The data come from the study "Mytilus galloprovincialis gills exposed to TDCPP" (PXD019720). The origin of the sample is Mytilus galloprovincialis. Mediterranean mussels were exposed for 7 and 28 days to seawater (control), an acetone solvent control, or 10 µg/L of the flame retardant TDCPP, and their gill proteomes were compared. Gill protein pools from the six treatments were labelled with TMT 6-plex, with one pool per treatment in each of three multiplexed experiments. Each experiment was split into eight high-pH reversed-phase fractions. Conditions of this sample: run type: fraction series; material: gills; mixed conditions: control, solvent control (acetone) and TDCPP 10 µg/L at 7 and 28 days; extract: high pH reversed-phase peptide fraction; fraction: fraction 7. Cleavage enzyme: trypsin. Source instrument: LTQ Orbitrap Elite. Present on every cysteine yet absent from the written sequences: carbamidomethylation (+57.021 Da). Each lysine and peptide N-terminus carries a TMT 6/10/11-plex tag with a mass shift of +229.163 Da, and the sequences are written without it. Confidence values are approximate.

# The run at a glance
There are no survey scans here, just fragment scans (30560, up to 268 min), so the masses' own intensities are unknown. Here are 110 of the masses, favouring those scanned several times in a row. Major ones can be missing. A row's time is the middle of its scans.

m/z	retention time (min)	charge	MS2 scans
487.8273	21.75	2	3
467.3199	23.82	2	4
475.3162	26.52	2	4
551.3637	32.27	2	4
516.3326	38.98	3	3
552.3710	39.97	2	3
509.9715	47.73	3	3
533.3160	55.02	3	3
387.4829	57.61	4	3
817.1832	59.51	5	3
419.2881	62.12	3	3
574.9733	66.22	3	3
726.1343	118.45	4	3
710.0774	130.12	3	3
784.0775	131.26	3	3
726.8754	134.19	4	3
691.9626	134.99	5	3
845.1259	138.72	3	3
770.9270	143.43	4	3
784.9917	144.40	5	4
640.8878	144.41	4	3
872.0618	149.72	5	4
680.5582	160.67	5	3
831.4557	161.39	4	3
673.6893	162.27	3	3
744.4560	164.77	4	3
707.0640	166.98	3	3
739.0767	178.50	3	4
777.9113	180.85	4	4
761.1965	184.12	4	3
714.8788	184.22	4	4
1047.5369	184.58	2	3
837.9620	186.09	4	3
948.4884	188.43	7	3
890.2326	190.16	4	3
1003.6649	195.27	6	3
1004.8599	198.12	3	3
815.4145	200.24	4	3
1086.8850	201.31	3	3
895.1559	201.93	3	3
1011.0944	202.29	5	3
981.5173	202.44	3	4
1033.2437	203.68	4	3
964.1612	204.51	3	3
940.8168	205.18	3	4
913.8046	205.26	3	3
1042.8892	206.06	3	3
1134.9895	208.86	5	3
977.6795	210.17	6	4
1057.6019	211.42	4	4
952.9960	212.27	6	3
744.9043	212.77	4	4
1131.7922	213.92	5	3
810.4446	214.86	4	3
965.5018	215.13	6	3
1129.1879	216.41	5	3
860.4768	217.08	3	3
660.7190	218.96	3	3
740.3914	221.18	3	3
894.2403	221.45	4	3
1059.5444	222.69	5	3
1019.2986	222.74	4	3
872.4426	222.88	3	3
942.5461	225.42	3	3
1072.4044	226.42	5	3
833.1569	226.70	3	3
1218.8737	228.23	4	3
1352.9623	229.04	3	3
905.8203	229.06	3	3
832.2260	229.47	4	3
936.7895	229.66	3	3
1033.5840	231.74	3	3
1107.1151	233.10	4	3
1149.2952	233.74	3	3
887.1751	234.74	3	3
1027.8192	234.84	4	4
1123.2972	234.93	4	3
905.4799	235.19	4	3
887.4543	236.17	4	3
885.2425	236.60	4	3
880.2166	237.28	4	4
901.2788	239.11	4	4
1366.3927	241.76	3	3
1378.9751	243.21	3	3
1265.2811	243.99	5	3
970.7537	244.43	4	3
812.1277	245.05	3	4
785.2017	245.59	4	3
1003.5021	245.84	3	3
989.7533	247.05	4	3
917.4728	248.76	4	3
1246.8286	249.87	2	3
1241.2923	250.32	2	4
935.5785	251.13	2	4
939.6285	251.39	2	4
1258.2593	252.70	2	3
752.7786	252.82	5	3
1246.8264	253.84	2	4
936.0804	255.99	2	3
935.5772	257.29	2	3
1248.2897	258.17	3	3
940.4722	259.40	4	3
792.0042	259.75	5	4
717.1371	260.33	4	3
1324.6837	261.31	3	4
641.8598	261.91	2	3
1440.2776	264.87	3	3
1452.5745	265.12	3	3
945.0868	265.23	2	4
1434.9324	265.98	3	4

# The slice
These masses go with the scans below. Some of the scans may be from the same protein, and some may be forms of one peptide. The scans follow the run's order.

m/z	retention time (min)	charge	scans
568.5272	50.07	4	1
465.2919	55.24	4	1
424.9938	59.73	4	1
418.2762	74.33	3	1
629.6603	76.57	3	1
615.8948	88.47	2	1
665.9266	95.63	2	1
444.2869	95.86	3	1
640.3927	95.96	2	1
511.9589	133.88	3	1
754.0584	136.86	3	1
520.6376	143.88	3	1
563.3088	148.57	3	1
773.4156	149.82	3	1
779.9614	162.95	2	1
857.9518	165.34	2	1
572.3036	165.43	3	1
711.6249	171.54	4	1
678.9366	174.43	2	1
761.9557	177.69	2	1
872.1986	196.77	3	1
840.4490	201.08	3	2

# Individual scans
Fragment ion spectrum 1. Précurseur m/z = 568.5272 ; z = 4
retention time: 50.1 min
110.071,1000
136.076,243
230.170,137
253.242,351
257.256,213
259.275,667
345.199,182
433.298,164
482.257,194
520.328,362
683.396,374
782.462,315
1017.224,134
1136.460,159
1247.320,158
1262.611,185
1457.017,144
Ions assigned: y2+ = 433.298; y3+ = 520.328; y4+ = 683.396; y5+ = 782.462; b1+ = 345.199; b2+ = 482.257; immonium H = 110.071; immonium Y = 136.076; whole tag = 230.170
Proposed sequence: DHSCASSSYHQVYSGK (very likely)

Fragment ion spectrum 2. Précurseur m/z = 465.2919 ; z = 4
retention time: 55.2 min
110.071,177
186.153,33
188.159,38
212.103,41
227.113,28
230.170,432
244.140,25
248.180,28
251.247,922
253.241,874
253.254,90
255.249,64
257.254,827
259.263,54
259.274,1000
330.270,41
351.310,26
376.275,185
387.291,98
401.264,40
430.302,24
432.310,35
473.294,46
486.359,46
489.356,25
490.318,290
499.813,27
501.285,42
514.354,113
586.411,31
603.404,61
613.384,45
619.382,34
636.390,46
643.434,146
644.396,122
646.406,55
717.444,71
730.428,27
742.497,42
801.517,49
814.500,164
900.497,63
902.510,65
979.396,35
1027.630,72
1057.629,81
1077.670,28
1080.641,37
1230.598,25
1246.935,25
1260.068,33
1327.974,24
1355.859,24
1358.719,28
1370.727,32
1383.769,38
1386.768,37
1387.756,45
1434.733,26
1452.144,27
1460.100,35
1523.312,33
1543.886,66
Ions assigned: y1+ = 376.275; y2+ = 490.318; y3+ = 603.404; y4+ = 717.444; y5+ = 814.500; y7+ = 1057.629; b3+ = 801.517; b3++ = 401.264; y2-NH3+ = 473.294; b5-NH3+ = 1027.630; whole tag = 230.170
Proposed sequence: KVDSRPNINK (very likely)

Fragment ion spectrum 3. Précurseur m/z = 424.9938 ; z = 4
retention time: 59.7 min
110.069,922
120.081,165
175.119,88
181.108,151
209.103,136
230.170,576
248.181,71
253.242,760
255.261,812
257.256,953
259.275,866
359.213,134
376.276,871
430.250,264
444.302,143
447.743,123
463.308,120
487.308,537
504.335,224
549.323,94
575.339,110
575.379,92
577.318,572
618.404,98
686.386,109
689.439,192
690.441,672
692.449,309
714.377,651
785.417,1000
Ions assigned: y1+ = 376.276; y2+ = 504.335; b1+ = 359.213; b2+ = 430.250; b3+ = 577.318; b4+ = 714.377; b5+ = 785.417; y2-NH3+ = 487.308; a3+ = 549.323; a4+ = 686.386; int(HA-CO) = 181.108; int(HA) = 209.103; immonium H = 110.069; immonium F = 120.081; whole tag = 230.170
Proposed sequence: EAFHAHLSAQK (near certain)

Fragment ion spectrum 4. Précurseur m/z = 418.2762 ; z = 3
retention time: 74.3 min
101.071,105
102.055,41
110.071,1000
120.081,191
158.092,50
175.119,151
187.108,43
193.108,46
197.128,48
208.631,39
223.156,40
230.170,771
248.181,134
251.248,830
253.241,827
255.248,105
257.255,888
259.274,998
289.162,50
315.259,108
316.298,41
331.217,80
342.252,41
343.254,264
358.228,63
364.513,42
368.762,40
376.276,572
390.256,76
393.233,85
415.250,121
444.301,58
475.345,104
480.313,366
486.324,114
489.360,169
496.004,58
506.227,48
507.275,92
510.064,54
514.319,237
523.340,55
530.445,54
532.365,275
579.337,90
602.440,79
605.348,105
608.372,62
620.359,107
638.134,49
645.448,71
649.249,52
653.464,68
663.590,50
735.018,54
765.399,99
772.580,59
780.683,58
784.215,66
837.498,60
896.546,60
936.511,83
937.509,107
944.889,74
Ions assigned: y1+ = 376.276; y2+ = 475.345; y3+ = 532.365; y4+ = 645.448; b1+ = 343.254; b2+ = 480.313; b3+ = 608.372; a1+ = 315.259; immonium Q = 101.071; immonium H = 110.071; whole tag = 230.170
Proposed sequence: LHQLGVK (very likely)

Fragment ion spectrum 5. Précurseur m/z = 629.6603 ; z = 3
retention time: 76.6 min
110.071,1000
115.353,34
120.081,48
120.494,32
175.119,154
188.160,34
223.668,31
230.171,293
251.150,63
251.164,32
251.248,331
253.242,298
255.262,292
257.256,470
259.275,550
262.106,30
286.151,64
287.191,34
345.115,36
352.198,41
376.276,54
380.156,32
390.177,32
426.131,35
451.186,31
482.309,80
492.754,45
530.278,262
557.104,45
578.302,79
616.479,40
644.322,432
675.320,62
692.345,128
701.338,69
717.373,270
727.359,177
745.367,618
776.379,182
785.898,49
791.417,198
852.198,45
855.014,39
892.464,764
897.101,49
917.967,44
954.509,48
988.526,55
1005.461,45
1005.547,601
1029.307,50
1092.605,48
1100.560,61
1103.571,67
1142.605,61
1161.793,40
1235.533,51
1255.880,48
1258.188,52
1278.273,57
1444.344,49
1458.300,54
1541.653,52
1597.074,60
Ions assigned: y1+ = 175.119; y4+ = 578.302; y5+ = 692.345; y6+ = 791.417; y7+ = 892.464; y8+ = 1005.547; y9+ = 1142.605; b1+ = 287.191; b3+ = 530.278; b4+ = 644.322; b5+ = 745.367; y2-NH3+ = 286.151; y5-NH3+ = 675.320; y8-NH3+ = 988.526; b5-H2O+ = 727.359; a5+ = 717.373; int(HL) = 251.150; int(THL) = 352.198; int(NFQ) = 390.177; immonium H = 110.071; immonium F = 120.081; whole tag = 230.171
Proposed sequence: GQDNTHLTVNFQQR (near certain)

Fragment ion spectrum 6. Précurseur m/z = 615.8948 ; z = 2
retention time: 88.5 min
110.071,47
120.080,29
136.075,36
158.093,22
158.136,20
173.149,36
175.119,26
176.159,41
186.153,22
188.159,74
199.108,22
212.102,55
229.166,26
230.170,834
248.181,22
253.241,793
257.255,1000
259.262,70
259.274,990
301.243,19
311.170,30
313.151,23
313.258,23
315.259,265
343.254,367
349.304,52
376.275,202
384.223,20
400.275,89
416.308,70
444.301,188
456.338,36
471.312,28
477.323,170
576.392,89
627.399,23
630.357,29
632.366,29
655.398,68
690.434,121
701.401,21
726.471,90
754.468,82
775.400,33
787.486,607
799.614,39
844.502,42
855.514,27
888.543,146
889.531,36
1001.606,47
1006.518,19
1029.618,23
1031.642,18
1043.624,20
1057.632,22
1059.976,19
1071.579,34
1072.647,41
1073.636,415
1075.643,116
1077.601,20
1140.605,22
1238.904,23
Ions assigned: y1+ = 376.275; y2+ = 477.323; y3+ = 576.392; y4+ = 690.434; y5+ = 787.486; y6+ = 888.543; b1+ = 343.254; b2+ = 444.301; b4+ = 655.398; b5+ = 754.468; b6+ = 855.514; a1+ = 315.259; a2+ = 416.308; a4+ = 627.399; a5+ = 726.471; int(PNV) = 311.170; int(TPN) = 313.151; whole tag = 230.170
Proposed sequence: LTPNVTK (very likely); ITPNVTK (long shot)

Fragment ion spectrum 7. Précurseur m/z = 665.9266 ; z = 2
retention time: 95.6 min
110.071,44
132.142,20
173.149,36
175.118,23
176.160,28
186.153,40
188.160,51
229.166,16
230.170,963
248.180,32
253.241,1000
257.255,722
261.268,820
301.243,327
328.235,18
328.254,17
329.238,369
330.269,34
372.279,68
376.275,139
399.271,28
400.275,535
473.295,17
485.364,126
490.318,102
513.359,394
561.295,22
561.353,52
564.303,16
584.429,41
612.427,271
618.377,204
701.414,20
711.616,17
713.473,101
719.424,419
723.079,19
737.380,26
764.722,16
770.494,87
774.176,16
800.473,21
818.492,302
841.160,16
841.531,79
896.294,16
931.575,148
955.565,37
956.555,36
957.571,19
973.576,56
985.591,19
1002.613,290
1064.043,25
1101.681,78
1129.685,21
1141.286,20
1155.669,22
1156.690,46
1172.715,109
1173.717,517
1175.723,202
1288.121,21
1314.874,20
Ions assigned: y1+ = 376.275; y2+ = 490.318; y3+ = 561.353; y4+ = 618.377; y5+ = 719.424; y6+ = 818.492; y7+ = 931.575; y8+ = 1002.613; b1+ = 329.238; b2+ = 400.275; b3+ = 513.359; b4+ = 612.427; b5+ = 713.473; b6+ = 770.494; b7+ = 841.531; y2-NH3+ = 473.295; y5-H2O+ = 701.414; y8-NH3+ = 985.591; a1+ = 301.243; a2+ = 372.279; a3+ = 485.364; a4+ = 584.429; whole tag = 230.170
Proposed sequence: VAIVTGANK (near certain)

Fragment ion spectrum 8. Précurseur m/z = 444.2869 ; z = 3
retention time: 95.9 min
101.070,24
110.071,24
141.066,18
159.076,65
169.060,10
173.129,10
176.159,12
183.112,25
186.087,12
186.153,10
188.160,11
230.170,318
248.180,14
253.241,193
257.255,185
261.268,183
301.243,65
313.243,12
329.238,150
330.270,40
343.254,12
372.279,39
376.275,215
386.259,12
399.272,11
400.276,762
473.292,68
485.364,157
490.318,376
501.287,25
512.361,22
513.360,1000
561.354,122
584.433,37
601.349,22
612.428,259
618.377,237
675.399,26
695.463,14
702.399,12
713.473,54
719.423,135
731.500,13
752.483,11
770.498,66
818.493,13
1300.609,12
Same neutral mass as scan 7, in a different charge state and at about the same time. The peaks in common include scan 7's b5+, b6+, y1+, y2+, y3+, y4+, y5+ and y6+.
Ions assigned: y1+ = 376.275; y2+ = 490.318; y3+ = 561.354; y4+ = 618.377; y5+ = 719.423; y6+ = 818.493; b1+ = 329.238; b2+ = 400.276; b3+ = 513.360; b4+ = 612.428; b5+ = 713.473; b6+ = 770.498; y2-NH3+ = 473.292; y4-NH3+ = 601.349; y5-NH3+ = 702.399; b5-H2O+ = 695.463; b6-H2O+ = 752.483; a1+ = 301.243; a2+ = 372.279; a3+ = 485.364; a4+ = 584.433; int(TG-H2O) = 141.066; int(TG) = 159.076; int(AN) = 186.087; whole tag = 230.170
Proposed sequence: VAIVTGANK (near certain)

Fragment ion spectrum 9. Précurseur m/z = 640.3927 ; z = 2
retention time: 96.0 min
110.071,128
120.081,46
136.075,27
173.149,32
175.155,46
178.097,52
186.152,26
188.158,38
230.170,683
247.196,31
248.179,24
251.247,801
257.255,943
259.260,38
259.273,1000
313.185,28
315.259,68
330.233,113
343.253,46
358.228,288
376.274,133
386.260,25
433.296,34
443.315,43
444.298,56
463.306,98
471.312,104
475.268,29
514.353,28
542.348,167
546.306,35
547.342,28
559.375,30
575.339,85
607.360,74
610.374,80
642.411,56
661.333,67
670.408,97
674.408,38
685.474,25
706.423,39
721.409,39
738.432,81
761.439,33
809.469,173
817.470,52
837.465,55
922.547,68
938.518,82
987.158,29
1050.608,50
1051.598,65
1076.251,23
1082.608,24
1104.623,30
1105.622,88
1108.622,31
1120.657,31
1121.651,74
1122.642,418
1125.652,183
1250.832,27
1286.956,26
Ions assigned: y1+ = 376.274; y2+ = 463.306; y3+ = 610.374; y4+ = 738.432; y5+ = 809.469; y6+ = 922.547; b1+ = 358.228; b2+ = 471.312; b3+ = 542.348; b4+ = 670.408; b5+ = 817.470; y4-NH3+ = 721.409; a1+ = 330.233; a2+ = 443.315; a3+ = 514.353; a4+ = 642.411; int(IAQ) = 313.185; immonium F = 120.081; whole tag = 230.170
Proposed sequence: QIAQFSK (near certain)

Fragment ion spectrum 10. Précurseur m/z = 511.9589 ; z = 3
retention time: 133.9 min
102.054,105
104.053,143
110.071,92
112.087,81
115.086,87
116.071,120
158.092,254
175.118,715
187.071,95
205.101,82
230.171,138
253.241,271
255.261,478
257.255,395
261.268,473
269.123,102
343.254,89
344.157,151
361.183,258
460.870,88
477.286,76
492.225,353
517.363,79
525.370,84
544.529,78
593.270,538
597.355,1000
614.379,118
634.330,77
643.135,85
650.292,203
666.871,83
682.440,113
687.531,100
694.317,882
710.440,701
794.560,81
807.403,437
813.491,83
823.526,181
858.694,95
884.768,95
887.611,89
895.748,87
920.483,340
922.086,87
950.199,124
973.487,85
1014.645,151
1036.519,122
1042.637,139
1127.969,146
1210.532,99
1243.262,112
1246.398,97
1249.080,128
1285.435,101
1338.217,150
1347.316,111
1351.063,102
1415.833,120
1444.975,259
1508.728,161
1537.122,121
Ions assigned: y1+ = 175.118; y3+ = 361.183; y4+ = 492.225; y5+ = 593.270; y6+ = 694.317; y7+ = 807.403; y8+ = 920.483; b1+ = 343.254; b3+ = 614.379; b7+ = 1042.637; y1-NH3+ = 158.092; y3-NH3+ = 344.157; b3-NH3+ = 597.355; b4-NH3+ = 710.440; b5-NH3+ = 823.526; a7+ = 1014.645; int(GE) = 187.071; immonium E = 102.054; immonium M = 104.053; immonium R-NH3 = 112.087; whole tag = 230.171
Proposed sequence: LRDLLTTMGER (near certain)

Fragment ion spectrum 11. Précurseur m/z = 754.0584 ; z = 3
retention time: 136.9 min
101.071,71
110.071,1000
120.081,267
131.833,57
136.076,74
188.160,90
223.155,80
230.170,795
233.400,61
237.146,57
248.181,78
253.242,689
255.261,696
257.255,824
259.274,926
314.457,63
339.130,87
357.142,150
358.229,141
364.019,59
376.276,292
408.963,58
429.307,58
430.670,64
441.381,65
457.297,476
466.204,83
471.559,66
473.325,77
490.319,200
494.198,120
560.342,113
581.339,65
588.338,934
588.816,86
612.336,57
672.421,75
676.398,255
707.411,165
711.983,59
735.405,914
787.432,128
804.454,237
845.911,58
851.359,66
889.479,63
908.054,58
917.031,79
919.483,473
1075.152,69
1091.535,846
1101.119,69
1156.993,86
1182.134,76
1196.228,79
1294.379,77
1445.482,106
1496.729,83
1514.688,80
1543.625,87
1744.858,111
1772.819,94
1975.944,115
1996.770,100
Ions assigned: y1+ = 376.276; y2+ = 490.319; y3+ = 676.398; y4+ = 804.454; y5+ = 919.483; b2+ = 358.229; b3+ = 457.297; b4+ = 588.338; b5+ = 735.405; b7+ = 889.479; b9+ = 1091.535; y4-NH3+ = 787.432; a3+ = 429.307; a4+ = 560.342; a5+ = 707.411; int(PGSD) = 357.142; int(PGSDH) = 494.198; immonium Q = 101.071; immonium H = 110.071; immonium F = 120.081; whole tag = 230.170
Proposed sequence: GAVMFPGSDHIDQWNK (near certain)

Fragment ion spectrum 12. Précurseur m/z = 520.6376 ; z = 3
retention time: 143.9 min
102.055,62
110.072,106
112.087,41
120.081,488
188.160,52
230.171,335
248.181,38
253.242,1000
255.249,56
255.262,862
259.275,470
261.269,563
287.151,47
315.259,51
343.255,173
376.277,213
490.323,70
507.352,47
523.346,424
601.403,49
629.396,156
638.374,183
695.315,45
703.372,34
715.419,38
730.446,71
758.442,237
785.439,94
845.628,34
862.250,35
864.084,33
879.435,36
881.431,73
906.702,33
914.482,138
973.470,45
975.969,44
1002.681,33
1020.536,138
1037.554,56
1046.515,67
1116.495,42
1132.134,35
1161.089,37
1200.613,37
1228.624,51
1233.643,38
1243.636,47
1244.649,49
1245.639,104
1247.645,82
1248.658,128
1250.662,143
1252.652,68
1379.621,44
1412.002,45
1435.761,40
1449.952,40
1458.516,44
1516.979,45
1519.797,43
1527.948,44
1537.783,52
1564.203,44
Ions assigned: y1+ = 376.277; y2+ = 523.346; y3+ = 638.374; y4+ = 785.439; y5+ = 914.482; b1+ = 343.255; b2+ = 490.323; b6+ = 1037.554; y7-NH3+ = 1200.613; b3-NH3+ = 629.396; b4-NH3+ = 758.442; b6-NH3+ = 1020.536; a1+ = 315.259; immonium E = 102.055; immonium R-NH3 = 112.087; immonium F = 120.081; whole tag = 230.171
Proposed sequence: IFREFDFK (near certain)

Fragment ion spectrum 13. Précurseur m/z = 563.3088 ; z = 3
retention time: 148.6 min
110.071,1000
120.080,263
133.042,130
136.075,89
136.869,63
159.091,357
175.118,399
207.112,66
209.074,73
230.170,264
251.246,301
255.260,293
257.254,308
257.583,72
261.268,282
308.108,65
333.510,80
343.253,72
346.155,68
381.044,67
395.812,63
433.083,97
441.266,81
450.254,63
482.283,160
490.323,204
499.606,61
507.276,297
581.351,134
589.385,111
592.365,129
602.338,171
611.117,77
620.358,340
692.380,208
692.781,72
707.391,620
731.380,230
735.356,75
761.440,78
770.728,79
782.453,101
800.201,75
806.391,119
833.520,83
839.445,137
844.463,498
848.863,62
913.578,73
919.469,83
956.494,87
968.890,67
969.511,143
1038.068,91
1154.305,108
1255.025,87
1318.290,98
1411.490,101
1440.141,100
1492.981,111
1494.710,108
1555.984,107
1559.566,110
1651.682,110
Ions assigned: y1+ = 175.118; y4+ = 602.338; y5+ = 731.380; b2+ = 507.276; b3+ = 620.358; b4+ = 707.391; a3+ = 592.365; immonium H = 110.071; immonium Y = 136.075; immonium W = 159.091; whole tag = 230.170
Proposed sequence: YNLSHLEQWLR (near certain)

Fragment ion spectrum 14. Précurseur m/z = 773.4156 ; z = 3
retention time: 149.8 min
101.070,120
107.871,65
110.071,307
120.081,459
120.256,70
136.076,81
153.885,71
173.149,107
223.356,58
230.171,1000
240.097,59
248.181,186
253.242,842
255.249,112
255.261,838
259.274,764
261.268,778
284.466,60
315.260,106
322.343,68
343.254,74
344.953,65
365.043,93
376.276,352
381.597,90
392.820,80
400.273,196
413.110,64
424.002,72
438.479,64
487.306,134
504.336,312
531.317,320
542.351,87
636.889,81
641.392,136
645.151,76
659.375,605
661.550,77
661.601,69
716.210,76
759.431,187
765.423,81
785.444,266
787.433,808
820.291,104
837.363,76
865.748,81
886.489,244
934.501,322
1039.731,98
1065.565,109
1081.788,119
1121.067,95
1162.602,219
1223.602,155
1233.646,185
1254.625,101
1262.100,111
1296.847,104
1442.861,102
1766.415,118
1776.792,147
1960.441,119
Ions assigned: y1+ = 376.276; y2+ = 504.336; y3+ = 641.392; y5+ = 785.444; y6+ = 886.489; b2+ = 400.273; b3+ = 531.317; b4+ = 659.375; b5+ = 787.433; b6+ = 934.501; b8+ = 1162.602; b9+ = 1233.646; y2-NH3+ = 487.306; y10-NH3+ = 1254.625; immonium Q = 101.070; immonium H = 110.071; immonium F = 120.081; whole tag = 230.171
Proposed sequence: GLMQQFIDAAQTGSHQK (near certain)

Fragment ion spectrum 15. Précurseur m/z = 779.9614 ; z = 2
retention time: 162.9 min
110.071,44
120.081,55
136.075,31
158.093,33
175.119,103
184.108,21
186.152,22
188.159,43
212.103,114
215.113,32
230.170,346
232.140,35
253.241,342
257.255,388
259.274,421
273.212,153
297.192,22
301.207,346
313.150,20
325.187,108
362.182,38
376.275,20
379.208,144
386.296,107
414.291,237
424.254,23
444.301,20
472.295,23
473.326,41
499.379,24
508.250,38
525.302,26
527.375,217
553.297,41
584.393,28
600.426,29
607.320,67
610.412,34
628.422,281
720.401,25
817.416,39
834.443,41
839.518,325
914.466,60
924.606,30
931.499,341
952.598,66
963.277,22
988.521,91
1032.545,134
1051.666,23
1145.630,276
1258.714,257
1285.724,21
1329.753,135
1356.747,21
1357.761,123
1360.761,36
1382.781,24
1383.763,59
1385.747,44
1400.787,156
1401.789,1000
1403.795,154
Ions assigned: y1+ = 175.119; y2+ = 232.140; y3+ = 379.208; y4+ = 508.250; y5+ = 607.320; y6+ = 720.401; y7+ = 834.443; y8+ = 931.499; y9+ = 1032.545; y10+ = 1145.630; y11+ = 1258.714; b1+ = 301.207; b2+ = 414.291; b3+ = 527.375; b4+ = 628.422; b6+ = 839.518; b7+ = 952.598; b8+ = 1051.666; y1-NH3+ = 158.093; y2-NH3+ = 215.113; y3-NH3+ = 362.182; y7-NH3+ = 817.416; y8-NH3+ = 914.466; b4-H2O+ = 610.412; a1+ = 273.212; a2+ = 386.296; a3+ = 499.379; a4+ = 600.426; a7+ = 924.606; int(PN-CO) = 184.108; int(PN) = 212.103; int(TPN) = 313.150; int(PNI) = 325.187; int(PNIV) = 424.254; int(PNIVE) = 553.297; immonium F = 120.081; whole tag = 230.170
Proposed sequence: AILTPNIVEFGR (near certain)

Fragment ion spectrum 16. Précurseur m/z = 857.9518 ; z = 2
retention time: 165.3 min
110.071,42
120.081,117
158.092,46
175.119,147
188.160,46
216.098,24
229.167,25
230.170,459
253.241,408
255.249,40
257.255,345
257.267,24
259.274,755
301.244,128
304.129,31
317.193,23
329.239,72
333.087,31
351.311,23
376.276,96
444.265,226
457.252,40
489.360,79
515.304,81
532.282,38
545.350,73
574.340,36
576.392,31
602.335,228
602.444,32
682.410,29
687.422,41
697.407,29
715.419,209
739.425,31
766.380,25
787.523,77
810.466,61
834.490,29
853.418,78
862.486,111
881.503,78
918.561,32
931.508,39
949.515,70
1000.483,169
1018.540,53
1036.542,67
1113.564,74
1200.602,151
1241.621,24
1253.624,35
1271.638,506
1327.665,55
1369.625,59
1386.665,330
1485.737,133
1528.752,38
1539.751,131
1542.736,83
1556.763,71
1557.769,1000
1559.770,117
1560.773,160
Ions assigned: y1+ = 175.119; y3+ = 317.193; y6+ = 532.282; y8+ = 766.380; y9+ = 853.418; y10+ = 1000.483; y11+ = 1113.564; y12+ = 1200.602; y13+ = 1271.638; y14+ = 1386.665; b1+ = 329.239; b2+ = 444.265; b3+ = 515.304; b4+ = 602.335; b5+ = 715.419; b6+ = 862.486; b7+ = 949.515; b8+ = 1036.542; b11+ = 1327.665; y1-NH3+ = 158.092; y13-H2O+ = 1253.624; b5-H2O+ = 697.407; b7-H2O+ = 931.508; b8-H2O+ = 1018.540; a1+ = 301.244; a4+ = 574.340; a5+ = 687.422; a6+ = 834.490; int(SGA) = 216.098; immonium F = 120.081; whole tag = 230.170
Proposed sequence: VDASIFSSFSGAAAR (near certain)

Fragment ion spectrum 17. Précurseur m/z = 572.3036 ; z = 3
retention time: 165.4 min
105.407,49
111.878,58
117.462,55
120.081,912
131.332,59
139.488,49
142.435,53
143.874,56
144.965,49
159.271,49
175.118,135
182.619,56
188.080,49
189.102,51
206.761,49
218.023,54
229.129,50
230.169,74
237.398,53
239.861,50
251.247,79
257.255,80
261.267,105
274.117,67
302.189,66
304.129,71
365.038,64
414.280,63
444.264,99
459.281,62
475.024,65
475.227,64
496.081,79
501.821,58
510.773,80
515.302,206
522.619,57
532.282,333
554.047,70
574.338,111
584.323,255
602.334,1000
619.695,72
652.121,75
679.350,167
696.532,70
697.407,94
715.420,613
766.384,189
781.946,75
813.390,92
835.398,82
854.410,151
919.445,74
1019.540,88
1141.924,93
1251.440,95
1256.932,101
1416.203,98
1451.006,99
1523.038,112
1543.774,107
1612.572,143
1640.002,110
Same neutral mass as scan 16, at another charge and at about the same time. Shared peaks include that scan's b2+, b3+, b4+, b5+, y1+, y6+ and y8+.
Ions assigned: y1+ = 175.118; y6+ = 532.282; y7+ = 679.350; y8+ = 766.384; b2+ = 444.264; b3+ = 515.302; b4+ = 602.334; b5+ = 715.420; y2-NH3+ = 229.129; y9-H2O+ = 835.398; b4-H2O+ = 584.323; b5-H2O+ = 697.407; a4+ = 574.338; immonium F = 120.081; whole tag = 230.169
Proposed sequence: VDASIFSSFSGAAAR (near certain)

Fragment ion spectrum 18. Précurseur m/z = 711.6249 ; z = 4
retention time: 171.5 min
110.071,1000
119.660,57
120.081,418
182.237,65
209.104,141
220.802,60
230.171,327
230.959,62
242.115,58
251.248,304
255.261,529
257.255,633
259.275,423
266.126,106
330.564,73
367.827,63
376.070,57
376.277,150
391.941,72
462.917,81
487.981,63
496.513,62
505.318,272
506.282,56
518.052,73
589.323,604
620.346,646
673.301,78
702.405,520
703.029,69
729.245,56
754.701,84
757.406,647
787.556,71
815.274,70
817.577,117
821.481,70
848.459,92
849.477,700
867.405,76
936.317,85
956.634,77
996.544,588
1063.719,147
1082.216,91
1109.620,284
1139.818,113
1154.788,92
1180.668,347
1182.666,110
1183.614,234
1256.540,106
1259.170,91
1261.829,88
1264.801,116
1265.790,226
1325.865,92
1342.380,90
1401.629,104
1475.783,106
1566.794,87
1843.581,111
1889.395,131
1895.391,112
Ions assigned: y1+ = 376.277; y2+ = 505.318; y3+ = 620.346; y4+ = 757.406; y8+ = 1183.614; b3+ = 589.323; b4+ = 702.405; b5+ = 849.477; b6+ = 996.544; b7+ = 1109.620; b8+ = 1180.668; a5+ = 821.481; int(AH) = 209.104; int(HQ) = 266.126; immonium H = 110.071; immonium F = 120.081; whole tag = 230.171
Proposed sequence: LMDIFFLAHQNTPESIHDEK (near certain)

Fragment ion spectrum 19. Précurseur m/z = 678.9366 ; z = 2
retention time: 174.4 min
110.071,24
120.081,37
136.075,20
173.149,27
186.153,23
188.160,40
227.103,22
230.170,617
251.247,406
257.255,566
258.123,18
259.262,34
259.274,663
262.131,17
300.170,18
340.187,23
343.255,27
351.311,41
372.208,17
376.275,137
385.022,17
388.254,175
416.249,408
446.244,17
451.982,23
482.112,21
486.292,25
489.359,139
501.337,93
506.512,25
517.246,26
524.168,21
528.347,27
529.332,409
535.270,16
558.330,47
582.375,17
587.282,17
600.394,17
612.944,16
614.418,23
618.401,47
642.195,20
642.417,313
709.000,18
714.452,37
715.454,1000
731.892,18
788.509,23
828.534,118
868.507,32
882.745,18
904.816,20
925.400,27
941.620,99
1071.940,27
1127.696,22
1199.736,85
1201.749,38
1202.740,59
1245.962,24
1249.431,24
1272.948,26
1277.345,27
Ions assigned: y1+ = 376.275; y2+ = 489.359; y3+ = 618.401; y4+ = 715.454; y5+ = 828.534; y6+ = 941.620; b1+ = 416.249; b2+ = 529.332; b3+ = 642.417; b5+ = 868.507; y3-H2O+ = 600.394; a1+ = 388.254; a2+ = 501.337; a3+ = 614.418; int(PE) = 227.103; int(IPE) = 340.187; whole tag = 230.170
Proposed sequence: WIIPELK (very likely)

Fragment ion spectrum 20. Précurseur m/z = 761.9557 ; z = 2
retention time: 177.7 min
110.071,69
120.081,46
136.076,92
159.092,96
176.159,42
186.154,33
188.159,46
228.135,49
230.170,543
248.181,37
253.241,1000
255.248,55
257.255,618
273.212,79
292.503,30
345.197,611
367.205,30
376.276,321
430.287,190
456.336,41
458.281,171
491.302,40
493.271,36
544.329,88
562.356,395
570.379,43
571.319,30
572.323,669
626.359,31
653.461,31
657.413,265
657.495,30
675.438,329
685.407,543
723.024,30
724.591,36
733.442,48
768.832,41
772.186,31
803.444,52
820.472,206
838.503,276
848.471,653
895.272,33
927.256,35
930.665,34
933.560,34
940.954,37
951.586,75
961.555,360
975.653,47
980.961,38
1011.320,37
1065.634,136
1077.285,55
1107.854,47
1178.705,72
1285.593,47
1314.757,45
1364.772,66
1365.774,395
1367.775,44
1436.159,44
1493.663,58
Ions assigned: y1+ = 376.276; y2+ = 562.356; y3+ = 675.438; y4+ = 838.503; y5+ = 951.586; y6+ = 1065.634; y7+ = 1178.705; b1+ = 345.197; b2+ = 458.281; b3+ = 572.323; b4+ = 685.407; b5+ = 848.471; b6+ = 961.555; a2+ = 430.287; a3+ = 544.329; a4+ = 657.413; a5+ = 820.472; a6+ = 933.560; int(IN) = 228.135; immonium Y = 136.076; immonium W = 159.092; whole tag = 230.170
Proposed sequence: DINLYLWK (near certain)

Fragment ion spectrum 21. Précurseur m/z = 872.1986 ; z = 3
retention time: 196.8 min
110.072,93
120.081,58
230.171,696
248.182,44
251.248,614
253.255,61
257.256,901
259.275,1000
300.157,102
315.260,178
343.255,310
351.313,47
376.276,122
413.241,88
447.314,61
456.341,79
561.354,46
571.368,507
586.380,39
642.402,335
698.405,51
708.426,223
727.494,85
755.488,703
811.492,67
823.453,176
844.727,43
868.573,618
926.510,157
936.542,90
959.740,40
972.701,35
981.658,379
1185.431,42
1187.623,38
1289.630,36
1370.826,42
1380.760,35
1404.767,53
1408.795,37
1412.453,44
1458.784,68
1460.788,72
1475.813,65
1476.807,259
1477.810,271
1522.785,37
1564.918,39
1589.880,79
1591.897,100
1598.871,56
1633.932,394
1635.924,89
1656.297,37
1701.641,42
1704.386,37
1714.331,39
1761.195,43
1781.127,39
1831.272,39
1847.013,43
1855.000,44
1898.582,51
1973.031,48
Ions assigned: y1+ = 376.276; y2+ = 447.314; y3+ = 561.354; y4+ = 708.426; y5+ = 823.453; y6+ = 936.542; y10+ = 1633.932; b1+ = 343.255; b2+ = 456.341; b3+ = 571.368; b4+ = 642.402; b5+ = 755.488; b6+ = 868.573; b7+ = 981.658; a1+ = 315.260; a5+ = 727.494; int(IDA) = 300.157; int(IDAL) = 413.241; int(DKI) = 586.380; int(PQDK) = 698.405; int(PQDKI) = 811.492; int(PQDKID) = 926.510; immonium F = 120.081; whole tag = 230.171
Proposed sequence: LIDALLLPQDKIDFNAK (near certain)

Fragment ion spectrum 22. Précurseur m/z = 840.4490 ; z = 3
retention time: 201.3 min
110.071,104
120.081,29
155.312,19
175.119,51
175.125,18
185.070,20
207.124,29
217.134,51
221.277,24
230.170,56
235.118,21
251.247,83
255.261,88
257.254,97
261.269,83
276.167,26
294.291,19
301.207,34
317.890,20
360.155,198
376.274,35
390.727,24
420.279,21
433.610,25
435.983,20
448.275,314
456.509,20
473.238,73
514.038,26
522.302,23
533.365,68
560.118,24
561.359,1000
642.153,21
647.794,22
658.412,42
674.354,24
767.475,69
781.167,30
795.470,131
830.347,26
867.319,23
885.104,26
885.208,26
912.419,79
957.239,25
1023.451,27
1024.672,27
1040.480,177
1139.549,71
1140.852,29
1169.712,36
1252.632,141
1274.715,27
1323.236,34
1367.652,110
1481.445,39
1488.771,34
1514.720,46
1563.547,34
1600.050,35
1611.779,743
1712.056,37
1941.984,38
Ions assigned: y1+ = 175.119; y2+ = 276.167; y4+ = 522.302; y7+ = 912.419; y8+ = 1040.480; y9+ = 1139.549; y10+ = 1252.632; y11+ = 1367.652; y12+ = 1514.720; y13+ = 1611.779; b1+ = 301.207; b2+ = 448.275; b3+ = 561.359; b4+ = 658.412; b5+ = 795.470; y8-NH3+ = 1023.451; a2+ = 420.279; a3+ = 533.365; a5+ = 767.475; int(PH-CO) = 207.124; int(PH) = 235.118; int(PFD) = 360.155; int(IPFD) = 473.238; immonium H = 110.071; immonium F = 120.081; whole tag = 230.170
Proposed sequence: AFIPHIPFDLVQCETVFTR (near certain)

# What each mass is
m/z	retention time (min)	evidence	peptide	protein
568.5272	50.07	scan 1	DHSCASSSYHQVYSGK	Peroxidase (A0A8B6GSJ9)
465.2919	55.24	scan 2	KVDSRPNINK	FERM domain-containing protein (A0A8B6CA82)
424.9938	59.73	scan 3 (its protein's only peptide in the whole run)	EAFHAHLSAQK	BEACH-type PH domain-containing protein (A0A8B6HF22) (rests on one peptide)
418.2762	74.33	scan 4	LHQLGVK	TIR domain-containing protein (A0A8B6H6R1)
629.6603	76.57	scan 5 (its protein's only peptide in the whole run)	GQDNTHLTVNFQQR	Band 7 domain-containing protein (A0A8B6CU95) (rests on one peptide)
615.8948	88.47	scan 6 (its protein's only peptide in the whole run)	LTPNVTK	dihydropyrimidine dehydrogenase (NADP(+)) (A0A8B6DAU8) (rests on one peptide)
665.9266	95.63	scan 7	VAIVTGANK	carbonyl reductase (NADPH) (A0A8B6FN73)
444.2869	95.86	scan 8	VAIVTGANK	carbonyl reductase (NADPH) (A0A8B6FN73)
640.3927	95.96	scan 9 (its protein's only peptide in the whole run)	QIAQFSK	Pyridine nucleotide-disulfide oxidoreductase domain-containing protein 2 (A0A8B6HIQ6) (rests on one peptide)
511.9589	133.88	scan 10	LRDLLTTMGER	Myosin regulatory light chain 12 (A0A8B6H870)
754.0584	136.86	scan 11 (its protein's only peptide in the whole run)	GAVMFPGSDHIDQWNK	Stress-activated protein kinase JNK (A0A8B6EIQ7) (rests on one peptide)
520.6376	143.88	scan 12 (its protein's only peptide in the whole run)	IFREFDFK	Uncharacterized protein (A0A8B6DMB9) (rests on one peptide)
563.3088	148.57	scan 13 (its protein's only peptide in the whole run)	YNLSHLEQWLR	Myosin V (A0A8B6FZZ0) (rests on one peptide)
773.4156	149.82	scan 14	GLMQQFIDAAQTGSHQK	a variant or close relative of carbonyl reductase (NADPH) (A0A8B6FN73)
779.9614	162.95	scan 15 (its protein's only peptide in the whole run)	AILTPNIVEFGR	ATP-dependent (S)-NAD(P)H-hydrate dehydratase (A0A8B6GZX8) (rests on one peptide)
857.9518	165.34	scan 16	VDASIFSSFSGAAAR	Peroxidase (A0A8B6GSJ9)
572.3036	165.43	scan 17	VDASIFSSFSGAAAR	Peroxidase (A0A8B6GSJ9)
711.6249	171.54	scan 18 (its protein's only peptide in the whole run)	LMDIFFLAHQNTPESIHDEK	Death domain-containing protein (A0A3R5Q5S8) (rests on one peptide)
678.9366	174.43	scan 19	WIIPELK	TIR domain-containing protein (A0A8B6H6R1)
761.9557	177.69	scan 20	DINLYLWK	Peroxidase (A0A8B6GSJ9)
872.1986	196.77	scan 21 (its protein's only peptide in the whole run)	LIDALLLPQDKIDFNAK	Transgelin (A0A8B6CXP9) (rests on one peptide)
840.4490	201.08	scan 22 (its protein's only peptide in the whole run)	AFIPHIPFDLVQCETVFTR	Interleukin enhancer-binding factor 2 (A0A8B6HEK0) (rests on one peptide)

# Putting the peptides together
- Scans 1, 16, 17 and 20: 3 peptides of Peroxidase (MGAL_10B059459, A0A8B6GSJ9). These scans cover residues 341-355 and 584-607 of its 611 residues.
- Scans 4 and 19: 2 peptides of TIR domain-containing protein (MGAL_10B008032, A0A8B6H6R1). These scans cover residues 43-49 and 540-546 of its 701 residues.
- Scans 7, 8 and 14: 2 peptides of carbonyl reductase (NADPH) (MGAL_10B091038, A0A8B6FN73) or of its close relatives.